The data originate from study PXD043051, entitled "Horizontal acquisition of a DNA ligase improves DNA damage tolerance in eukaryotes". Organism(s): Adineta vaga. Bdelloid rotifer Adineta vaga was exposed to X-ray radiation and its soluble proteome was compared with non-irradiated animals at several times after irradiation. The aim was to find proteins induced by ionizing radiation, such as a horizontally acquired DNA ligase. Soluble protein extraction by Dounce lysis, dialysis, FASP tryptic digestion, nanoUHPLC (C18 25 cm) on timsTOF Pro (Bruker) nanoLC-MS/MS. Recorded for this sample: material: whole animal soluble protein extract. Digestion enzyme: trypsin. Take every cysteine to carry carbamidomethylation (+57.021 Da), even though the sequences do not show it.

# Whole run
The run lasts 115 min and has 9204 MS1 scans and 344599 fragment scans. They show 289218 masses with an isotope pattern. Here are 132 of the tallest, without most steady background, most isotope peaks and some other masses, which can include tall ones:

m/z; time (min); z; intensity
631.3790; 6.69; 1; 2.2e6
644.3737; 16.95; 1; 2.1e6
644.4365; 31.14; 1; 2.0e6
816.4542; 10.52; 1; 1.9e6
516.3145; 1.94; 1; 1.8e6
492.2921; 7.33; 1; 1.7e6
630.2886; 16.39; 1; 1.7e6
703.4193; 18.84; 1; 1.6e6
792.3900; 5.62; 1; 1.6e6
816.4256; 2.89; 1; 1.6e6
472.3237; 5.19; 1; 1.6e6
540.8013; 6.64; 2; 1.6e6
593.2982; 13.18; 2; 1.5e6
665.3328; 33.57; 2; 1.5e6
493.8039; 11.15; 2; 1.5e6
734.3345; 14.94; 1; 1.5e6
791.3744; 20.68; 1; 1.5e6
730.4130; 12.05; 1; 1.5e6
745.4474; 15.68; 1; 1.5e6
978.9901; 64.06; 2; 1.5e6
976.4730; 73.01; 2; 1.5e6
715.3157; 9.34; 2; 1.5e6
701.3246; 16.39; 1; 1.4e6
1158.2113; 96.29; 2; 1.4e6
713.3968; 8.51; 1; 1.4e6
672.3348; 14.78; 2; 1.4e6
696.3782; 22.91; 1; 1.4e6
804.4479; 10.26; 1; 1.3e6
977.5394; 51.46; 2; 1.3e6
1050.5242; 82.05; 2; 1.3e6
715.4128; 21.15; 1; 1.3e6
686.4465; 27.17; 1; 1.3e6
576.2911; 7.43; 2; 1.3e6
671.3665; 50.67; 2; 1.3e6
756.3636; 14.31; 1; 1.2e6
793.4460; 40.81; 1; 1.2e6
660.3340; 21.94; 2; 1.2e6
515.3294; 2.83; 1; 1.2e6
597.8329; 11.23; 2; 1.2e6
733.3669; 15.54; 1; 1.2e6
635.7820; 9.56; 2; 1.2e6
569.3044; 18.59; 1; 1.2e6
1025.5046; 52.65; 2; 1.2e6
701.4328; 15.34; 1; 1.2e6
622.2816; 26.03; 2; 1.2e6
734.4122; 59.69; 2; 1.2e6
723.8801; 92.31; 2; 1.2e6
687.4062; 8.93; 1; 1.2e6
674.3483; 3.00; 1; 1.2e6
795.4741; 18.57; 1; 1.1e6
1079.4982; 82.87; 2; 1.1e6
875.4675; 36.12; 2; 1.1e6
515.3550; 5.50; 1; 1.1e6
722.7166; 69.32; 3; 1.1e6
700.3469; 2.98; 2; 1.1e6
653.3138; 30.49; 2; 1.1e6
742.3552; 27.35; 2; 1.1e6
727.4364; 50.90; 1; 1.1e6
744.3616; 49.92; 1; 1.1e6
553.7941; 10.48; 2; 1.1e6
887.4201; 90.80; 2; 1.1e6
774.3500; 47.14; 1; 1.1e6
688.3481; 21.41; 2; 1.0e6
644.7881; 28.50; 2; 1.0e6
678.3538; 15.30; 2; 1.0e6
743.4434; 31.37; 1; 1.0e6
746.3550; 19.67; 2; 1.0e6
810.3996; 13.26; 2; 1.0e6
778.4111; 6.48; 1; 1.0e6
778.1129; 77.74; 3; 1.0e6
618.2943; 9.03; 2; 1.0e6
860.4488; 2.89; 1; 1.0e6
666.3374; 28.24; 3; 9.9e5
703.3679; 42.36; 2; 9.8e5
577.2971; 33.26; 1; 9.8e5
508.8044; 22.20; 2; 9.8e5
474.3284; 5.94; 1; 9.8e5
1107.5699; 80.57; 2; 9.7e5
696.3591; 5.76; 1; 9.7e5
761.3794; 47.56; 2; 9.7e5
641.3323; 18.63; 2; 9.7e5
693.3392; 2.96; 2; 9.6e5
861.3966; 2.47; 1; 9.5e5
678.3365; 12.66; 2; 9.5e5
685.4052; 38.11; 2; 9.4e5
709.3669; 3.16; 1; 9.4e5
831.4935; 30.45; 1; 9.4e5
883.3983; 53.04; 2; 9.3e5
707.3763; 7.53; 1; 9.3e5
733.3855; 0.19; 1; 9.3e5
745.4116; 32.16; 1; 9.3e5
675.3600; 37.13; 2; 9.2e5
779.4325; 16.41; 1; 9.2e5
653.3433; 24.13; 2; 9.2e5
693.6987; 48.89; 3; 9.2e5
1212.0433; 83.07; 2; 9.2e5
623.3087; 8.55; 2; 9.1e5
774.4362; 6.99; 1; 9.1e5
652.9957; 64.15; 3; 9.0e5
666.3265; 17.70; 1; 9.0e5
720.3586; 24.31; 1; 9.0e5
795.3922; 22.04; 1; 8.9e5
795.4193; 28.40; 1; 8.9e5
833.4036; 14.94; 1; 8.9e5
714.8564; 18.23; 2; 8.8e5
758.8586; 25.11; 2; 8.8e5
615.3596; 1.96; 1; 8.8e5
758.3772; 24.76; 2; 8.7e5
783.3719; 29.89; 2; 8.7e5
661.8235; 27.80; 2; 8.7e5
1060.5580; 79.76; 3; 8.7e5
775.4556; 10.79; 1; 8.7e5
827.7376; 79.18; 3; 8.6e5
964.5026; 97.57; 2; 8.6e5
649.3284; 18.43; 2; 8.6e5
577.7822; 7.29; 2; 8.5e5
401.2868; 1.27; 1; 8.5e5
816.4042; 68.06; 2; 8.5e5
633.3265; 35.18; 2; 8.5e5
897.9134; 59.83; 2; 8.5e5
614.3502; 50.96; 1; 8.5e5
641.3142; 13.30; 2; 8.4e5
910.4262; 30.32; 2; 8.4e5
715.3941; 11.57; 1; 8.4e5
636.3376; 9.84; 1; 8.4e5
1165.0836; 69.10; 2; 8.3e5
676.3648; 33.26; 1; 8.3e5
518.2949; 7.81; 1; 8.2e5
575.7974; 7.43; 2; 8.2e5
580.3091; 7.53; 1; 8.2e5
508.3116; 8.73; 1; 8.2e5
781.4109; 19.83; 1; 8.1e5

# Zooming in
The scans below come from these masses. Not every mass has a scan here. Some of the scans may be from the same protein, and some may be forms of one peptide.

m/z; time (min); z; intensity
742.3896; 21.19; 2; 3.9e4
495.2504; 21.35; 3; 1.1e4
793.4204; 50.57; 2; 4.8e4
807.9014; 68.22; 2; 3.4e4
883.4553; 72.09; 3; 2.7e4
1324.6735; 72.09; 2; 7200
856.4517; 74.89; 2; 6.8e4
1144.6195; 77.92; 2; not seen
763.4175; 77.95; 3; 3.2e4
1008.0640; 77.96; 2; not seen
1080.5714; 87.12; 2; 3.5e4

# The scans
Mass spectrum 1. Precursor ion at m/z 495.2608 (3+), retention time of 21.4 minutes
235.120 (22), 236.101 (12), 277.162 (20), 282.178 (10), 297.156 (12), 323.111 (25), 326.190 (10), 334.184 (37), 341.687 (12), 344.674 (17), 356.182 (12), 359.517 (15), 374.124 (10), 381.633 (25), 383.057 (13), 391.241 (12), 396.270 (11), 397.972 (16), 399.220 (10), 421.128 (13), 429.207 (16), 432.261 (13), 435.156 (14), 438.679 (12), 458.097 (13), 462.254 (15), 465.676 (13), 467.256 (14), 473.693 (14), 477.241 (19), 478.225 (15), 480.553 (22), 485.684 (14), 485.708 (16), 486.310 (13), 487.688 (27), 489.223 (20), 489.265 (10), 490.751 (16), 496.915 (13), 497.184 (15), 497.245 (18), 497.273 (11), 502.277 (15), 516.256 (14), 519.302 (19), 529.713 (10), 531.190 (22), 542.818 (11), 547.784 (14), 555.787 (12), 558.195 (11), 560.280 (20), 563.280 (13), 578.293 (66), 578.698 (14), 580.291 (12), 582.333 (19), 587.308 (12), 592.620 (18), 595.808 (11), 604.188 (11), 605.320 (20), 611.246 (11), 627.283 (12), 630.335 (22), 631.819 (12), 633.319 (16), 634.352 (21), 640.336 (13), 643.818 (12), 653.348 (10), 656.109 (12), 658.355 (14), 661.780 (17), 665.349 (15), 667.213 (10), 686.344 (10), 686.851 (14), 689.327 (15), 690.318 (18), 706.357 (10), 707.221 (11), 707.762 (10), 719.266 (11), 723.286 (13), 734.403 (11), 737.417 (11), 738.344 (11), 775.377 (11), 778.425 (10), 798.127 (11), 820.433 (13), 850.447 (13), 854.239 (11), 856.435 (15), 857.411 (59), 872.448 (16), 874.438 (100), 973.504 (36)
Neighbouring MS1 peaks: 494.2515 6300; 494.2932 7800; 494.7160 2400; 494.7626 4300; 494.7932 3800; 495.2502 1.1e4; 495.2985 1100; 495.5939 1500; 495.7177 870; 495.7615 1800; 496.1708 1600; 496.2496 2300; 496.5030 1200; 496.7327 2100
Assignment: LYPHVPAQTSNTR
Estimated probability: 0.99
Ion assignments: 297.156 (int(PAQ)) | 344.674 (y_6-H2O++) | 429.207 (y_8-NH3++) | 477.241 (y_4+) | 502.277 (int(PHVPA)) | 547.784 (b_10++) | 555.787 (y_10++) | 560.280 (y_5-H2O+) | 578.293 (y_5+) | 595.808 (b_11-H2O++) | 630.335 (int(PHVPAQ)) | 689.327 (y_6-NH3+) | 706.357 (y_6+) | 778.425 (b_7+) | 856.435 (y_8-H2O+) | 857.411 (y_8-NH3+) | 874.438 (y_8+) | 973.504 (y_9+)

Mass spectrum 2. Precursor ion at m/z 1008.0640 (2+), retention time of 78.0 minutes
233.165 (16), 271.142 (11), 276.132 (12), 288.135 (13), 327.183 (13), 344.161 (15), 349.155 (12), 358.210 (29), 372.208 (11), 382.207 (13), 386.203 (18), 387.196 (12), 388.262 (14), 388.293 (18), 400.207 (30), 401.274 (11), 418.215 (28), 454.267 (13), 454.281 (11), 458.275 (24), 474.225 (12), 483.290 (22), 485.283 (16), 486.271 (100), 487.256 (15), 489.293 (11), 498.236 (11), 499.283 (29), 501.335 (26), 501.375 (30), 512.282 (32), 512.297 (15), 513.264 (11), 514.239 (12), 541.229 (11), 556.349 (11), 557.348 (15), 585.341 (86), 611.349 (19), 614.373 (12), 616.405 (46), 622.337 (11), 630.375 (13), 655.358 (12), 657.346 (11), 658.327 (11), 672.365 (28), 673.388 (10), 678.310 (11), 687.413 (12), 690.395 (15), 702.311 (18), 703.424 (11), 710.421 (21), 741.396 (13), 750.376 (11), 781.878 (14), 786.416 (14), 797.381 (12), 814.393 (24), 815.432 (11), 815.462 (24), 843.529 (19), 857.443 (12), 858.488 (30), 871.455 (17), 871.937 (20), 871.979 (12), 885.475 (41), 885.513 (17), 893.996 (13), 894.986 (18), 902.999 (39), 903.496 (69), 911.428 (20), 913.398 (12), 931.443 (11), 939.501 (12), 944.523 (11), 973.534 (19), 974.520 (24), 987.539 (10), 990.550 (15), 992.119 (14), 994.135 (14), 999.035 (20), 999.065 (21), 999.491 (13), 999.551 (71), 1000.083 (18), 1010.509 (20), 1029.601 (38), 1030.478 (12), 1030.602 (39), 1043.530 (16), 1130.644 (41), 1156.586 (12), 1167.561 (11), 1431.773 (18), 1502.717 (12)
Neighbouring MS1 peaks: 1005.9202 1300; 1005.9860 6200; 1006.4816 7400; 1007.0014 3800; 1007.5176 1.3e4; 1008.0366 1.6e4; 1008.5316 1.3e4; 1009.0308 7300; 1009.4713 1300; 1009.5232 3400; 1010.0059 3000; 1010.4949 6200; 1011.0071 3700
Assignment: PIFQVSNVTGENLDLLKK
Estimated probability: 0.99
Ion assignments: 358.210 (b_3+) | 388.293 (y_3+) | 458.275 (a_4+) | 486.271 (b_4+) | 501.375 (y_4+) | 557.348 (a_5+) | 585.341 (b_5+) | 616.405 (y_5+) | 672.365 (b_6+) | 786.416 (b_7+) | 843.529 (y_7+) | 885.475 (b_8+) | 893.996 (y_16-H2O++) | 902.999 (y_16++) | 903.496 (y_16++ 13C) | 999.065 (precursor-H2O++) | 999.551 (precursor-NH3++) | 1029.601 (y_9+) | 1030.602 (y_9+ 13C) | 1130.644 (y_10+)

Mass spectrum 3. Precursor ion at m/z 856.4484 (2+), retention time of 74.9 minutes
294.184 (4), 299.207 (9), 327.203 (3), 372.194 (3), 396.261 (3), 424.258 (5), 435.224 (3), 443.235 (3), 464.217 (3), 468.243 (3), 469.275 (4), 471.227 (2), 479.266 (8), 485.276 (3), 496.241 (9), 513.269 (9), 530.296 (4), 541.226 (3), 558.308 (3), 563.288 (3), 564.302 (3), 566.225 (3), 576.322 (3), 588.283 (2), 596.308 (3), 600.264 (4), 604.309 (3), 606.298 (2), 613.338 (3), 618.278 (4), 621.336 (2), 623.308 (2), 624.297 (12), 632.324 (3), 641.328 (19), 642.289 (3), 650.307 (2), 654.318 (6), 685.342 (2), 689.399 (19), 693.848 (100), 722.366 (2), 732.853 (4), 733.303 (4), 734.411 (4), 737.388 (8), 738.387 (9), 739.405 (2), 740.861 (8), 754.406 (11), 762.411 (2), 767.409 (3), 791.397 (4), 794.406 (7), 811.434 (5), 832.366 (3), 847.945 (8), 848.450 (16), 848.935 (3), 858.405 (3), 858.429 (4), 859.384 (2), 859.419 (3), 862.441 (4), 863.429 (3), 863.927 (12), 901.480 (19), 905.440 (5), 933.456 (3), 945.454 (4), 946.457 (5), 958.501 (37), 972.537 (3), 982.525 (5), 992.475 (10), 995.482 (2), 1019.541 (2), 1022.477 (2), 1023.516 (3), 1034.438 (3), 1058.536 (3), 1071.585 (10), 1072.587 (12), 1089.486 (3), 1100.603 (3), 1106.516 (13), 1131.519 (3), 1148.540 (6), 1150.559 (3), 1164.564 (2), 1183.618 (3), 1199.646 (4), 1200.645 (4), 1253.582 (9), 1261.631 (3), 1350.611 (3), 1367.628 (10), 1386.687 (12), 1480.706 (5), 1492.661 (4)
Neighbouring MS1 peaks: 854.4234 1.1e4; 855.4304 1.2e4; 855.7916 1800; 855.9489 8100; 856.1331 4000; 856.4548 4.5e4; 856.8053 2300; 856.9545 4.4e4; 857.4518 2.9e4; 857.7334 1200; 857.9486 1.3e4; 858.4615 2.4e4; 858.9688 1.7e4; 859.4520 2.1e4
Assignment: LGDNLQLGPDPLGQFK
Estimated probability: 0.90
Ion assignments: 294.184 (y_2+) | 469.275 (int(NLQL)) | 479.266 (y_4+) | 485.276 (a_5+) | 496.241 (b_5-NH3+) | 513.269 (b_5+) | 624.297 (b_6-NH3+) | 641.328 (b_6+) | 689.399 (y_6+) | 737.388 (b_7-NH3+) | 754.406 (b_7+) | 791.397 (y_15-NH3++) | 794.406 (b_8-NH3+) | 811.434 (b_8+) | 847.945 (precursor-NH3++) | 848.450 (precursor-NH3++ 13C) | 901.480 (y_8+) | 958.501 (y_9+) | 1023.516 (b_10+) | 1071.585 (y_10+) | 1072.587 (y_10+ 13C) | 1199.646 (y_11+) | 1200.645 (y_11+ 13C)
Another precursor seems to contribute: GLGVPPGLCLVCVSER, charge 2, m/z 856.95; its peaks: 327.203 (b_4+) | 424.258 (b_5+) | 1022.477 (y_8+) | 1386.687 (y_12+)

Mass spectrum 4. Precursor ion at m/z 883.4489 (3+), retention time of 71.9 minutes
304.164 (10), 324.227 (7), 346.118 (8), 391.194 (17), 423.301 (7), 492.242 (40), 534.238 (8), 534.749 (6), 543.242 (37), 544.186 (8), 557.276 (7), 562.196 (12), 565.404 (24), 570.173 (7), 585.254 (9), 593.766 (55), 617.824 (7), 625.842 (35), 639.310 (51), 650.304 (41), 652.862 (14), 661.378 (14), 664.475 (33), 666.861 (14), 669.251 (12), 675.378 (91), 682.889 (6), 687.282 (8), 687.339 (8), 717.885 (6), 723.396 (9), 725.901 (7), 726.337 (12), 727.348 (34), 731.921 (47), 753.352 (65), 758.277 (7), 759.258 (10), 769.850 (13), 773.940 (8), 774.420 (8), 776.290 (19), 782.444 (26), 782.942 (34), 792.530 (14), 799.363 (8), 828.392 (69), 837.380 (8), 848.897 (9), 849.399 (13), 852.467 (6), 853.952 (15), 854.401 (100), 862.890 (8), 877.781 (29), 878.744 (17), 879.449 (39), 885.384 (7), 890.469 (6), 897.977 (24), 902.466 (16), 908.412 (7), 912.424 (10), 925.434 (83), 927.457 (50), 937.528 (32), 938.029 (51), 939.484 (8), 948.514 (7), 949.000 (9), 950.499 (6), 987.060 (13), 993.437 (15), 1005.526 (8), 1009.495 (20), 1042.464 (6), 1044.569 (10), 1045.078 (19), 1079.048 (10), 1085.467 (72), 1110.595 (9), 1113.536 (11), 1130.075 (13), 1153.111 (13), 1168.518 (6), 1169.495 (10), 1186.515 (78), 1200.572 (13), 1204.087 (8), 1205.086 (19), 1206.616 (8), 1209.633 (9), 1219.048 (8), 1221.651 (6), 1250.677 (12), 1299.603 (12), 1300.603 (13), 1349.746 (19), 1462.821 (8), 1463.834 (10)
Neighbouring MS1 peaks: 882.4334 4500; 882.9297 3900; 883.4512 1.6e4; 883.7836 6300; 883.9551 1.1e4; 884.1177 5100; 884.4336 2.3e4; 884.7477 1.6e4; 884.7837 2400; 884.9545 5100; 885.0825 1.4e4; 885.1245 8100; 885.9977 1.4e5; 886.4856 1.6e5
Assignment: KIPLLVQNNDDVITCATNFTSER
Estimated probability: 0.99
Ion assignments: 304.164 (y_2+) | 324.227 (b_6-NH3++) | 391.194 (y_3+) | 423.301 (int(PLLV)) | 492.242 (y_4+) | 534.238 (y_9-H2O++) | 543.242 (y_9++) | 565.404 (b_5+) | 585.254 (y_10-NH3++) | 593.766 (y_10++) | 625.842 (b_11++) | 639.310 (y_5+) | 650.304 (y_11++) | 664.475 (b_6+) | 666.861 (b_12-NH3++) | 675.378 (b_12++) | 723.396 (b_13-NH3++) | 731.921 (b_13++) | 753.352 (y_6+) | 773.940 (b_14-NH3++) | 782.444 (b_14++) | 782.942 (b_14++ 13C) | 792.530 (b_7+) | 837.380 (y_7-NH3+) | 853.952 (b_15-NH3++) | 854.401 (y_7+) | 862.890 (y_15-H2O++) | 877.781 (precursor-NH3+++) | 897.977 (b_16++) | 908.412 (y_8-NH3+) | 925.434 (y_8+) | 939.484 (b_17-H2O++) | 948.514 (b_17++) | 1005.526 (b_18++) | 1042.464 (y_18++) | 1079.048 (b_19++) | 1085.467 (y_9+) | 1168.518 (y_10-H2O+) | 1169.495 (y_10-NH3+) | 1186.515 (y_10+) | 1204.087 (y_21++) | 1250.677 (b_11+) | 1299.603 (y_11+) | 1300.603 (y_11+ 13C) | 1349.746 (b_12+) | 1462.821 (b_13+) | 1463.834 (b_13+ 13C)
Another precursor seems to contribute: SKPTPEYVFNCQSWVTSCVFSK, charge 3, m/z 884.42; its peaks: 727.348 (y_6+) | 828.392 (y_7+) | 902.466 (b_8+) | 927.457 (y_8+) | 1113.536 (y_9+) | 1200.572 (y_10+)

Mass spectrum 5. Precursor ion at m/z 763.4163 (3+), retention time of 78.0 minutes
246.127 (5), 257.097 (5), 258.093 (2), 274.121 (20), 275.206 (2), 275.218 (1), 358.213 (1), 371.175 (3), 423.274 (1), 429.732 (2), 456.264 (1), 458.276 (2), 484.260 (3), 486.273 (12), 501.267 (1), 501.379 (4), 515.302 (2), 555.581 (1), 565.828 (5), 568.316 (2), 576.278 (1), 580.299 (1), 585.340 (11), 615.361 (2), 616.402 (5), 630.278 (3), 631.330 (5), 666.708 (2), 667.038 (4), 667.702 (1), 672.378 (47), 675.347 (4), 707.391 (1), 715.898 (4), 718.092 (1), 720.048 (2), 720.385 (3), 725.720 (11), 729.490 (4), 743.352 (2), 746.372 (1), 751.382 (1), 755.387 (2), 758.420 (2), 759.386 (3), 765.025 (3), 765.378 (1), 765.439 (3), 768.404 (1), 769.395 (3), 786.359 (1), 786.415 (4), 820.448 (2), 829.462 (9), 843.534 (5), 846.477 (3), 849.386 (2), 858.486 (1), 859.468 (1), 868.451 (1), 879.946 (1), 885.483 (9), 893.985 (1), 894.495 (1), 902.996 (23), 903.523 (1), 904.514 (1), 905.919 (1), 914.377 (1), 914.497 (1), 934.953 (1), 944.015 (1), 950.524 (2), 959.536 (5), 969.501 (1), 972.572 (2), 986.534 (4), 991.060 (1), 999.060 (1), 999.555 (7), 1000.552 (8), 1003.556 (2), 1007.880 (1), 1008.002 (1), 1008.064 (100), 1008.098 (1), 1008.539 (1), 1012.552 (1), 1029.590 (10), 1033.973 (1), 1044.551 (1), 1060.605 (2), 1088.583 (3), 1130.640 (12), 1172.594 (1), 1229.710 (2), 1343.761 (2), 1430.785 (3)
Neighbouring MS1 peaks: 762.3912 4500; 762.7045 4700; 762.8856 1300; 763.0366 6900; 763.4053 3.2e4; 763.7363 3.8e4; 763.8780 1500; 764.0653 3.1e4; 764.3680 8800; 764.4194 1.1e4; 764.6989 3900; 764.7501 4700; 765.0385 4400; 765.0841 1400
Relative to scan 2, the neutral mass is about 273.11 Da heavier. Shared peaks include that scan's y_4+, y_5+, y_7+, y_9+, y_10+ and y_16++. Moved by the same mass: that scan's b_3+ to 631.330 (b_5+ here), b_4+ to 759.386 (b_6+ here).
Assignment: LCPIFQVSNVTGENLDLLKK
Estimated probability: 0.99
Ion assignments: 246.127 (a_2+) | 258.093 (int(CP)) | 274.121 (b_2+) | 275.206 (y_2+) | 358.213 (int(PIF)) | 371.175 (b_3+) | 456.264 (a_4+) | 484.260 (b_4+) | 486.273 (int(PIFQ)) | 501.379 (y_4+) | 515.302 (y_9++) | 565.828 (y_10++) | 585.340 (int(PIFQV)) | 615.361 (y_11++) | 616.402 (y_5+) | 631.330 (b_5+) | 672.378 (y_12++) | 707.391 (y_13-NH3++) | 715.898 (y_13++) | 725.720 (y_19+++) | 729.490 (y_6+) | 759.386 (b_6+) | 765.439 (y_14++) | 820.448 (y_15-H2O++) | 829.462 (y_15++) | 843.534 (y_7+) | 893.985 (y_16-H2O++) | 894.495 (y_16-NH3++) | 902.996 (y_16++) | 950.524 (y_17-H2O++) | 959.536 (y_17++) | 972.572 (y_8+) | 999.060 (y_18-H2O++) | 999.555 (y_18-NH3++) | 1008.064 (y_18++) | 1029.590 (y_9+) | 1130.640 (y_10+) | 1229.710 (y_11+) | 1343.761 (y_12+) | 1430.785 (y_13+)

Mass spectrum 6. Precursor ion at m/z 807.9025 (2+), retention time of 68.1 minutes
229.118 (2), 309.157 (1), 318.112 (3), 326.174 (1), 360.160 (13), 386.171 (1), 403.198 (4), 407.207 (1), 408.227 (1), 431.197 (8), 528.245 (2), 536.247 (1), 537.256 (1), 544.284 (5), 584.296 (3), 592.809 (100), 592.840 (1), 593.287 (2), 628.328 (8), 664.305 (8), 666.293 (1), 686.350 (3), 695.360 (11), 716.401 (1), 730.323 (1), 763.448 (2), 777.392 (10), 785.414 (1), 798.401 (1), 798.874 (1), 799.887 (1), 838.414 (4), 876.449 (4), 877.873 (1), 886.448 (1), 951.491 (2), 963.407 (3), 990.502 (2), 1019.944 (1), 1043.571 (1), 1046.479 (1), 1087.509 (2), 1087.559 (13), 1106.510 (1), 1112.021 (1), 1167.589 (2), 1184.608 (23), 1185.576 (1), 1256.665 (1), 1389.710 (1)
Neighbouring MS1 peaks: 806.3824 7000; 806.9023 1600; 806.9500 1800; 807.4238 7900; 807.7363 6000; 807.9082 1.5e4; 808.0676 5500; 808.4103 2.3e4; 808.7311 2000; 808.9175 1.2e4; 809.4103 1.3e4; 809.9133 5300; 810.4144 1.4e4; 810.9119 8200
Assignment: IDMAPPNVLQET[Formyl]MK
Estimated probability: 0.85
Ion assignments: 229.118 (b_2+) | 309.157 (int(PPN)) | 318.112 (int(DMA)) | 360.160 (b_3+) | 407.207 (y_3+) | 408.227 (int(PPNV)) | 431.197 (b_4+) | 528.245 (b_5+) | 536.247 (y_4+) | 544.284 (y_9++) | 584.296 (y_10-NH3++) | 592.809 (y_10++) | 628.328 (y_11++) | 664.305 (y_5+) | 777.392 (y_6+) | 838.414 (b_8+) | 876.449 (y_7+) | 951.491 (b_9+) | 990.502 (y_8+) | 1087.559 (y_9+) | 1167.589 (y_10-NH3+) | 1184.608 (y_10+)

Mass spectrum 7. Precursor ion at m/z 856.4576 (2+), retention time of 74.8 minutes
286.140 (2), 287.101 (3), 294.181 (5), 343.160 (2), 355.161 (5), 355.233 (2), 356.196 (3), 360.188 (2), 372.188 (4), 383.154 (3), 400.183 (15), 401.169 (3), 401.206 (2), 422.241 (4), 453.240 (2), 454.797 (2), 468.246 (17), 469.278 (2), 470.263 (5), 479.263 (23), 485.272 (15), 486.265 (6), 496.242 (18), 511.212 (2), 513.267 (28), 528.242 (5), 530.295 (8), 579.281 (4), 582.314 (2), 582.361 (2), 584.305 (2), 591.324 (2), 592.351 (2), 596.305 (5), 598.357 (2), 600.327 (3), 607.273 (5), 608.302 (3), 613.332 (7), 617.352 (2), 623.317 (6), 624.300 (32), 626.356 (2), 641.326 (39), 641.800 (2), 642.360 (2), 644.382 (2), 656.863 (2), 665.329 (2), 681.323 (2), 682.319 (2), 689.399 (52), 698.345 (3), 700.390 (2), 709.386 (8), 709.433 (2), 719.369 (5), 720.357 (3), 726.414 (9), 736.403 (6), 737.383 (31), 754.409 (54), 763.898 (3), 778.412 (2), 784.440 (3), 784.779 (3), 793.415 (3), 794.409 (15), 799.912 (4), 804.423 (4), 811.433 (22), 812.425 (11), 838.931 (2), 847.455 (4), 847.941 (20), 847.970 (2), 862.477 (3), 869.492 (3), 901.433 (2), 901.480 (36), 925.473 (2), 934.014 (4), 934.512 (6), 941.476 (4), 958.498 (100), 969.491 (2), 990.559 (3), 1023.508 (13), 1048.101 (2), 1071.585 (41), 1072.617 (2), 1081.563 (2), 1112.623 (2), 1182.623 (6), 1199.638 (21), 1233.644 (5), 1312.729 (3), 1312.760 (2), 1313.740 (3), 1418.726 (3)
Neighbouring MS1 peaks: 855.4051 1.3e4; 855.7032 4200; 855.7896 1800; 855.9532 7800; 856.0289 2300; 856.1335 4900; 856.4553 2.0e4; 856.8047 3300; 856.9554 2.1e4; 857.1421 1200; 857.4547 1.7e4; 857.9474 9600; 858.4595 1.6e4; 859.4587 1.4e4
The same precursor as scan 3 and at about the same time. Shared peaks include scan 3's b_10+, y_2+, y_4+, y_6+, y_8+, y_9+, y_10+ and y_11+.
Assignment: LGDNLQLGPDPLGQFK
Estimated probability: 0.99
Ion assignments: 286.140 (b_3+) | 287.101 (int(GDN)) | 294.181 (y_2+) | 343.160 (int(DNL)) | 355.233 (int(LQL)) | 356.196 (int(NLQ)) | 372.188 (a_4+) | 383.154 (b_4-NH3+) | 400.183 (b_4+) | 422.241 (y_3+) | 469.278 (int(NLQL)) | 479.263 (y_4+) | 485.272 (a_5+) | 496.242 (b_5-NH3+) | 513.267 (b_5+) | 591.324 (y_11-H2O++) | 592.351 (y_5+) | 600.327 (y_11++) | 608.302 (int(PDPLGQ)) | 613.332 (a_6+) | 623.317 (b_6-H2O+) | 624.300 (b_6-NH3+) | 641.326 (b_6+) | 656.863 (y_12++) | 689.399 (y_6+) | 726.414 (a_7+) | 736.403 (b_7-H2O+) | 737.383 (b_7-NH3+) | 754.409 (b_7+) | 793.415 (b_8-H2O+) | 794.409 (b_8-NH3+) | 799.912 (y_15++) | 804.423 (y_7+) | 811.433 (b_8+) | 847.455 (precursor-H2O++) | 847.941 (precursor-NH3++) | 901.480 (y_8+) | 941.476 (y_9-NH3+) | 958.498 (y_9+) | 1023.508 (b_10+) | 1071.585 (y_10+) | 1182.623 (y_11-NH3+) | 1199.638 (y_11+) | 1233.644 (b_12+) | 1312.729 (y_12+) | 1313.740 (y_12+ 13C) | 1418.726 (b_14+)

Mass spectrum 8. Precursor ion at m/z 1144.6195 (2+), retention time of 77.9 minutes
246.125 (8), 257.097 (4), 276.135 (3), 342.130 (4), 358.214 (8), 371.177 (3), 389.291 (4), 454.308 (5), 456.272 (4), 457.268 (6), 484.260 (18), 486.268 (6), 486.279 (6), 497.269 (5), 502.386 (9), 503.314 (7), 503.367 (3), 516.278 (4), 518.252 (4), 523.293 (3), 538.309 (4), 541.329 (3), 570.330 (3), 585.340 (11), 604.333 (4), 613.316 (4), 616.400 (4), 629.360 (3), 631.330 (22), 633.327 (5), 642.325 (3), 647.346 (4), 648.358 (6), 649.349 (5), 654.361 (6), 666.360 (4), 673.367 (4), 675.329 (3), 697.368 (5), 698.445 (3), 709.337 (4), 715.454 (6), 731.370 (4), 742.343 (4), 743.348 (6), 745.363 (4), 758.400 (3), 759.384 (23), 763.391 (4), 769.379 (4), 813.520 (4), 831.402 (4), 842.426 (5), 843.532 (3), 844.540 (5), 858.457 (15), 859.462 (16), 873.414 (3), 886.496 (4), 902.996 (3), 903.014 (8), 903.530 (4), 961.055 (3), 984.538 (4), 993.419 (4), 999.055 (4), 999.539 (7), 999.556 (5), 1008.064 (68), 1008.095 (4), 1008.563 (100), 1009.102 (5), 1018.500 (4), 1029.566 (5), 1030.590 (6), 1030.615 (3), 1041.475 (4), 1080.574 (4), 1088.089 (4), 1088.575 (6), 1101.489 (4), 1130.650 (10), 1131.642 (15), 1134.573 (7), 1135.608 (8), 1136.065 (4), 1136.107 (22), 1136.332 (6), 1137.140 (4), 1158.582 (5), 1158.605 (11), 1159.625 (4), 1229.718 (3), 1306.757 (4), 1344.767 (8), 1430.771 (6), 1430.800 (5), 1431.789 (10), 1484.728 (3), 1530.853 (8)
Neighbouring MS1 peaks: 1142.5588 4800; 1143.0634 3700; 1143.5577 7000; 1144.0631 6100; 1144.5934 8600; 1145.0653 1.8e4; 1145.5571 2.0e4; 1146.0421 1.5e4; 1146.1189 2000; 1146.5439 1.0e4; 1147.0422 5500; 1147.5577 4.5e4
The same neutral mass as scan 5, at another charge and at about the same time. The peaks in common include scan 5's b_6+, y_5+, y_7+, y_10+, y_11+, y_13+, y_16++ and y_18++.
Assignment: LCPIFQVSNVTGENLDLLKK
Estimated probability: 0.99
Ion assignments: 246.125 (a_2+) | 358.214 (int(PIF)) | 371.177 (b_3+) | 484.260 (b_4+) | 585.340 (int(PIFQV)) | 613.316 (b_5-H2O+) | 616.400 (y_5+) | 631.330 (b_5+) | 759.384 (b_6+) | 843.532 (y_7+) | 858.457 (b_7+) | 859.462 (b_7+ 13C) | 902.996 (y_16++) | 999.055 (y_18-H2O++) | 999.556 (y_18-NH3++) | 1008.064 (y_18++) | 1008.563 (y_18++ 13C) | 1088.089 (y_19++) | 1130.650 (y_10+) | 1135.608 (precursor-H2O++) | 1136.107 (precursor-NH3++) | 1158.605 (b_10+) | 1229.718 (y_11+) | 1430.771 (y_13+)

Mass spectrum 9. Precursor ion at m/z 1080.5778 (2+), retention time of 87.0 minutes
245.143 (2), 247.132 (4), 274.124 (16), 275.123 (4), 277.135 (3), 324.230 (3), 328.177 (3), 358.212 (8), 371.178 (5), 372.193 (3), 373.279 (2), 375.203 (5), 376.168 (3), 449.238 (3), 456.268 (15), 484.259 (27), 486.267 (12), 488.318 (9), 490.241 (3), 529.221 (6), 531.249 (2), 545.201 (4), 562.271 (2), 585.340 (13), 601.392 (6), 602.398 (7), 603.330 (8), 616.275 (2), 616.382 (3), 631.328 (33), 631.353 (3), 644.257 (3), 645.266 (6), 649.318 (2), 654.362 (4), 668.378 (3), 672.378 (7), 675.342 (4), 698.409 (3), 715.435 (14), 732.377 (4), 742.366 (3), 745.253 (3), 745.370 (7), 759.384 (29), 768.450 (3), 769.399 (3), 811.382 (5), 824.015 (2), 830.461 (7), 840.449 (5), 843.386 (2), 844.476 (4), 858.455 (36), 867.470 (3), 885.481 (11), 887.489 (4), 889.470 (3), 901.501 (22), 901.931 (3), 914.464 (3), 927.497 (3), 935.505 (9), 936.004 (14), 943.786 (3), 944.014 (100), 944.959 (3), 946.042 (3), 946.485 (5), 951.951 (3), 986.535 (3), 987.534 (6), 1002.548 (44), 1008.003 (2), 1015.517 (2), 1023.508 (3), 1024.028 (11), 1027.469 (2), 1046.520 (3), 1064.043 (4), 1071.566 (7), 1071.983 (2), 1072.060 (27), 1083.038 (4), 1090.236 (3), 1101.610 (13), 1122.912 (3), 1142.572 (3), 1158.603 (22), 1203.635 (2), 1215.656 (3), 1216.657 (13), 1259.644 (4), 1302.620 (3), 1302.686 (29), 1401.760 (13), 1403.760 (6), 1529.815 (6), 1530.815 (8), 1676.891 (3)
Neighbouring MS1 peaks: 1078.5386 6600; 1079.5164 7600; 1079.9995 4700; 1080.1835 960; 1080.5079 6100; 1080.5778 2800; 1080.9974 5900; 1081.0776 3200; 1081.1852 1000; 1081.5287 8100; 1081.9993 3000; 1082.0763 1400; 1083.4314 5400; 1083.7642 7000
Against scan 8, this peptide measures about 128.08 Da lighter. Recurring here: that scan's b_3+, b_4+, b_5+, b_6+, b_7+ and b_10+. Shifted by that mass, divided by the ion's charge: scan 8's y_7+ to 715.435 (y_6+ here), y_10+ to 1002.548 (y_9+ here), y_11+ to 1101.610 (y_10+ here), y_13+ to 1302.686 (y_12+ here), y_18++ to 944.014 (y_17++ here).
Assignment: LCPIFQVSNVTGENLDLLK
Estimated probability: 0.99
Ion assignments: 274.124 (b_2+) | 358.212 (int(PIF)) | 371.178 (b_3+) | 373.279 (y_3+) | 375.203 (int(FQV)) | 484.259 (b_4+) | 585.340 (int(PIFQV)) | 601.392 (y_5+) | 603.330 (a_5+) | 631.328 (b_5+) | 698.409 (y_6-NH3+) | 715.435 (y_6+) | 742.366 (b_6-NH3+) | 759.384 (b_6+) | 830.461 (a_7+) | 840.449 (b_7-H2O+) | 844.476 (y_7+) | 858.455 (b_7+) | 901.501 (y_8+) | 935.505 (y_17-NH3++) | 936.004 (y_17-NH3++ 13C) | 944.014 (y_17++) | 1002.548 (y_9+) | 1015.517 (y_18-NH3++) | 1024.028 (y_18++) | 1071.566 (precursor-H2O++) | 1072.060 (precursor-NH3++) | 1101.610 (y_10+) | 1158.603 (b_10+) | 1215.656 (y_11+) | 1259.644 (b_11+) | 1302.686 (y_12+) | 1401.760 (y_13+) | 1529.815 (y_14+) | 1530.815 (y_14+ 13C) | 1676.891 (y_15+)

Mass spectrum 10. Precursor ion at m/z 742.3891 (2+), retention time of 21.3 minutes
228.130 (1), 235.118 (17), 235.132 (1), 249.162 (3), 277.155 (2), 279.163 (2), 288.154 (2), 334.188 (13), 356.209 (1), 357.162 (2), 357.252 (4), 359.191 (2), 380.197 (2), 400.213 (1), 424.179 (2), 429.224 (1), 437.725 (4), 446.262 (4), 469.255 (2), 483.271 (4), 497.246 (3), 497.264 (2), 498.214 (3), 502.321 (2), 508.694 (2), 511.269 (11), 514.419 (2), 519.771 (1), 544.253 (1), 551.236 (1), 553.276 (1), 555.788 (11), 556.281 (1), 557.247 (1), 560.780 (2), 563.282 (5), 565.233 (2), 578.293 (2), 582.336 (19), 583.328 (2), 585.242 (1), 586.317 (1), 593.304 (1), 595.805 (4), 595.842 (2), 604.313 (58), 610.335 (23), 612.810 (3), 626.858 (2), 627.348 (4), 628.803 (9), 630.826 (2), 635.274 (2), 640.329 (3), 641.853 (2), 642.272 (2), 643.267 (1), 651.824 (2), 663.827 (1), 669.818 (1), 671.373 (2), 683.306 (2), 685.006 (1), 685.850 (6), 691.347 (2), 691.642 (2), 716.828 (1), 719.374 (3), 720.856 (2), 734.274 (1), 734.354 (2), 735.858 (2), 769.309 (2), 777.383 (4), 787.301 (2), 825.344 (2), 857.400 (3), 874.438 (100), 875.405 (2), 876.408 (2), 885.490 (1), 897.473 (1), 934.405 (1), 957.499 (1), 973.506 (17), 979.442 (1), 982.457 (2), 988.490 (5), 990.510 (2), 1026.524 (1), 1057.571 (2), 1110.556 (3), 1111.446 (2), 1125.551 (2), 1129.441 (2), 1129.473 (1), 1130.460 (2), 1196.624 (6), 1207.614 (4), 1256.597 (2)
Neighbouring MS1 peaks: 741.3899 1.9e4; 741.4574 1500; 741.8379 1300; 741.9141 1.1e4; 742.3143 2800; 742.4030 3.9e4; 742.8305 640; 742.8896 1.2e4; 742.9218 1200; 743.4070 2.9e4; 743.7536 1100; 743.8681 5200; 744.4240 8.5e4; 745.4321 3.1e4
The same neutral mass as scan 1, at another charge and at about the same time. The peaks in common include that scan's y_5+, y_8+, y_9+ and y_10++.
Assignment: LYPHVPAQTSNTR
Estimated probability: 0.99
Ion assignments: 235.118 (int(PH)) | 249.162 (a_2+) | 277.155 (b_2+) | 334.188 (int(PHV)) | 380.197 (y_7-H2O++) | 437.725 (y_8++) | 483.271 (a_4+) | 511.269 (b_4+) | 555.788 (y_10++) | 578.293 (y_5+) | 582.336 (a_5+) | 595.805 (b_11-H2O++) | 604.313 (y_11++) | 610.335 (b_5+) | 685.850 (y_12++) | 777.383 (y_7+) | 857.400 (y_8-NH3+) | 874.438 (y_8+) | 973.506 (y_9+) | 990.510 (b_9-NH3+) | 1110.556 (y_10+) | 1207.614 (y_11+)

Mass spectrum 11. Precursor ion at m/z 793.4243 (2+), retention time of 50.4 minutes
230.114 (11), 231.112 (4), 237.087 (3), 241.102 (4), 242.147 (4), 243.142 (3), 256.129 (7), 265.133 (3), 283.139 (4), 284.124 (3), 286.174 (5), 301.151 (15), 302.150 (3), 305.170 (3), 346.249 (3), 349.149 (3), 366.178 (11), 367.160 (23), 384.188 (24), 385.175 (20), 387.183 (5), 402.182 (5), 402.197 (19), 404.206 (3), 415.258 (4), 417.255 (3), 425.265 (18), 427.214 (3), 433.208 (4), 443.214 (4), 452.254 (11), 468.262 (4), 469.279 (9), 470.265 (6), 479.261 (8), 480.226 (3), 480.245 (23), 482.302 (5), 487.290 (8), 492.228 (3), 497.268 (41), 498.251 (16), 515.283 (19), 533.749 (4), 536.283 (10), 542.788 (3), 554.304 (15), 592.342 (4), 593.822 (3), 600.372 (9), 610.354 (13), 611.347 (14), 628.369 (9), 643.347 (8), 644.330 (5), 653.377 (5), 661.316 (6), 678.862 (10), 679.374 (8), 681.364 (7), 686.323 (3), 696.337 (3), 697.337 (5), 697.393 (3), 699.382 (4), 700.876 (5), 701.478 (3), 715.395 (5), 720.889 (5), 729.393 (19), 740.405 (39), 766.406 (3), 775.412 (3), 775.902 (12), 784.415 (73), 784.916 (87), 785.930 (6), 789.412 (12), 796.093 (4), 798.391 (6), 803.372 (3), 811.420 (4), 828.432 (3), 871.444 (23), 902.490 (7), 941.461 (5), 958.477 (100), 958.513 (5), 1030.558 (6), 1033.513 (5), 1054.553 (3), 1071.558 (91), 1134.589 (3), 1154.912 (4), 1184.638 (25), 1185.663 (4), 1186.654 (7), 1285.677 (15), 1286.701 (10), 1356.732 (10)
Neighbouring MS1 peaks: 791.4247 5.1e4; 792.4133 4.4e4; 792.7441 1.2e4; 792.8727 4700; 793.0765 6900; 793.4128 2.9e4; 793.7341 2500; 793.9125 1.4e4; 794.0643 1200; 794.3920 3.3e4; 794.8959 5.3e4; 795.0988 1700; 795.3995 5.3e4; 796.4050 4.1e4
Assignment: QTATIISMSVEHLR
Estimated probability: 0.99
Ion assignments: 230.114 (b_2+) | 283.139 (b_3-H2O+) | 284.124 (b_3-NH3+) | 286.174 (int(ATI)) | 301.151 (b_3+) | 366.178 (int(VEH)) | 384.188 (b_4-H2O+) | 385.175 (b_4-NH3+) | 402.197 (b_4+) | 415.258 (int(TIIS)) | 425.265 (y_3+) | 427.214 (y_7-H2O++) | 479.261 (int(VEHL)) | 487.290 (a_5+) | 497.268 (b_5-H2O+) | 498.251 (b_5-NH3+) | 515.283 (b_5+) | 536.283 (y_9++) | 554.304 (y_4+) | 600.372 (a_6+) | 610.354 (b_6-H2O+) | 611.347 (b_6-NH3+) | 628.369 (b_6+) | 643.347 (y_11++) | 653.377 (y_5+) | 678.862 (y_12++) | 697.393 (b_7-H2O+) | 715.395 (b_7+) | 720.889 (y_13-NH3++) | 729.393 (y_13++) | 740.405 (y_6+) | 784.415 (precursor-H2O++) | 784.916 (precursor-NH3++) | 828.432 (b_8-H2O+) | 871.444 (y_7+) | 941.461 (y_8-NH3+) | 958.477 (y_8+) | 1071.558 (y_9+) | 1184.638 (y_10+) | 1285.677 (y_11+) | 1356.732 (y_12+)
Another precursor seems to contribute: ADLEQQIKDLEER, charge 2, m/z 793.91; its peaks: 661.316 (y_5+) | 789.412 (y_6+) | 902.490 (y_7+) | 1030.558 (y_8+)

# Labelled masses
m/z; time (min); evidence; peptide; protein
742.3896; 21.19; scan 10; LYPHVPAQTSNTR; GTP-binding protein 1 (A0A813UAM5)
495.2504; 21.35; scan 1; LYPHVPAQTSNTR; GTP-binding protein 1 (A0A813UAM5)
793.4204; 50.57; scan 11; QTATIISMSVEHLR; GTP-binding protein 1 (A0A813UAM5)
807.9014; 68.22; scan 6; IDMAPPNVLQET[Formyl]MK; GTP-binding protein 1 (A0A813UAM5)
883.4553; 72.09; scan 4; KIPLLVQNNDDVITCATNFTSER; GTP-binding protein 1 (A0A813UAM5)
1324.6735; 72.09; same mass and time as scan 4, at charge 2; KIPLLVQNNDDVITCATNFTSER; GTP-binding protein 1 (A0A813UAM5)
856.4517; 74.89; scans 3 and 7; LGDNLQLGPDPLGQFK; GTP-binding protein 1 (A0A813UAM5)
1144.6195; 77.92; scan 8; LCPIFQVSNVTGENLDLLKK; GTP-binding protein 1 (A0A813UAM5)
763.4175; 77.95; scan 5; LCPIFQVSNVTGENLDLLKK; GTP-binding protein 1 (A0A813UAM5)
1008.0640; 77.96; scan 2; PIFQVSNVTGENLDLLKK; GTP-binding protein 1 (A0A813UAM5)
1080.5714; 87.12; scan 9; LCPIFQVSNVTGENLDLLK; GTP-binding protein 1 (A0A813UAM5)

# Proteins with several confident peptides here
- Scans 1, 2, 3, 4, 5, 6, 7, 8, 9, 10 and 11: 8 peptides of GTP-binding protein 1 (EDS130_LOCUS6050, A0A813UAM5, Adineta ricciae). These scans cover residues 287-300, 313-355, 400-415, 497-510 and 550-562 of its 623 residues.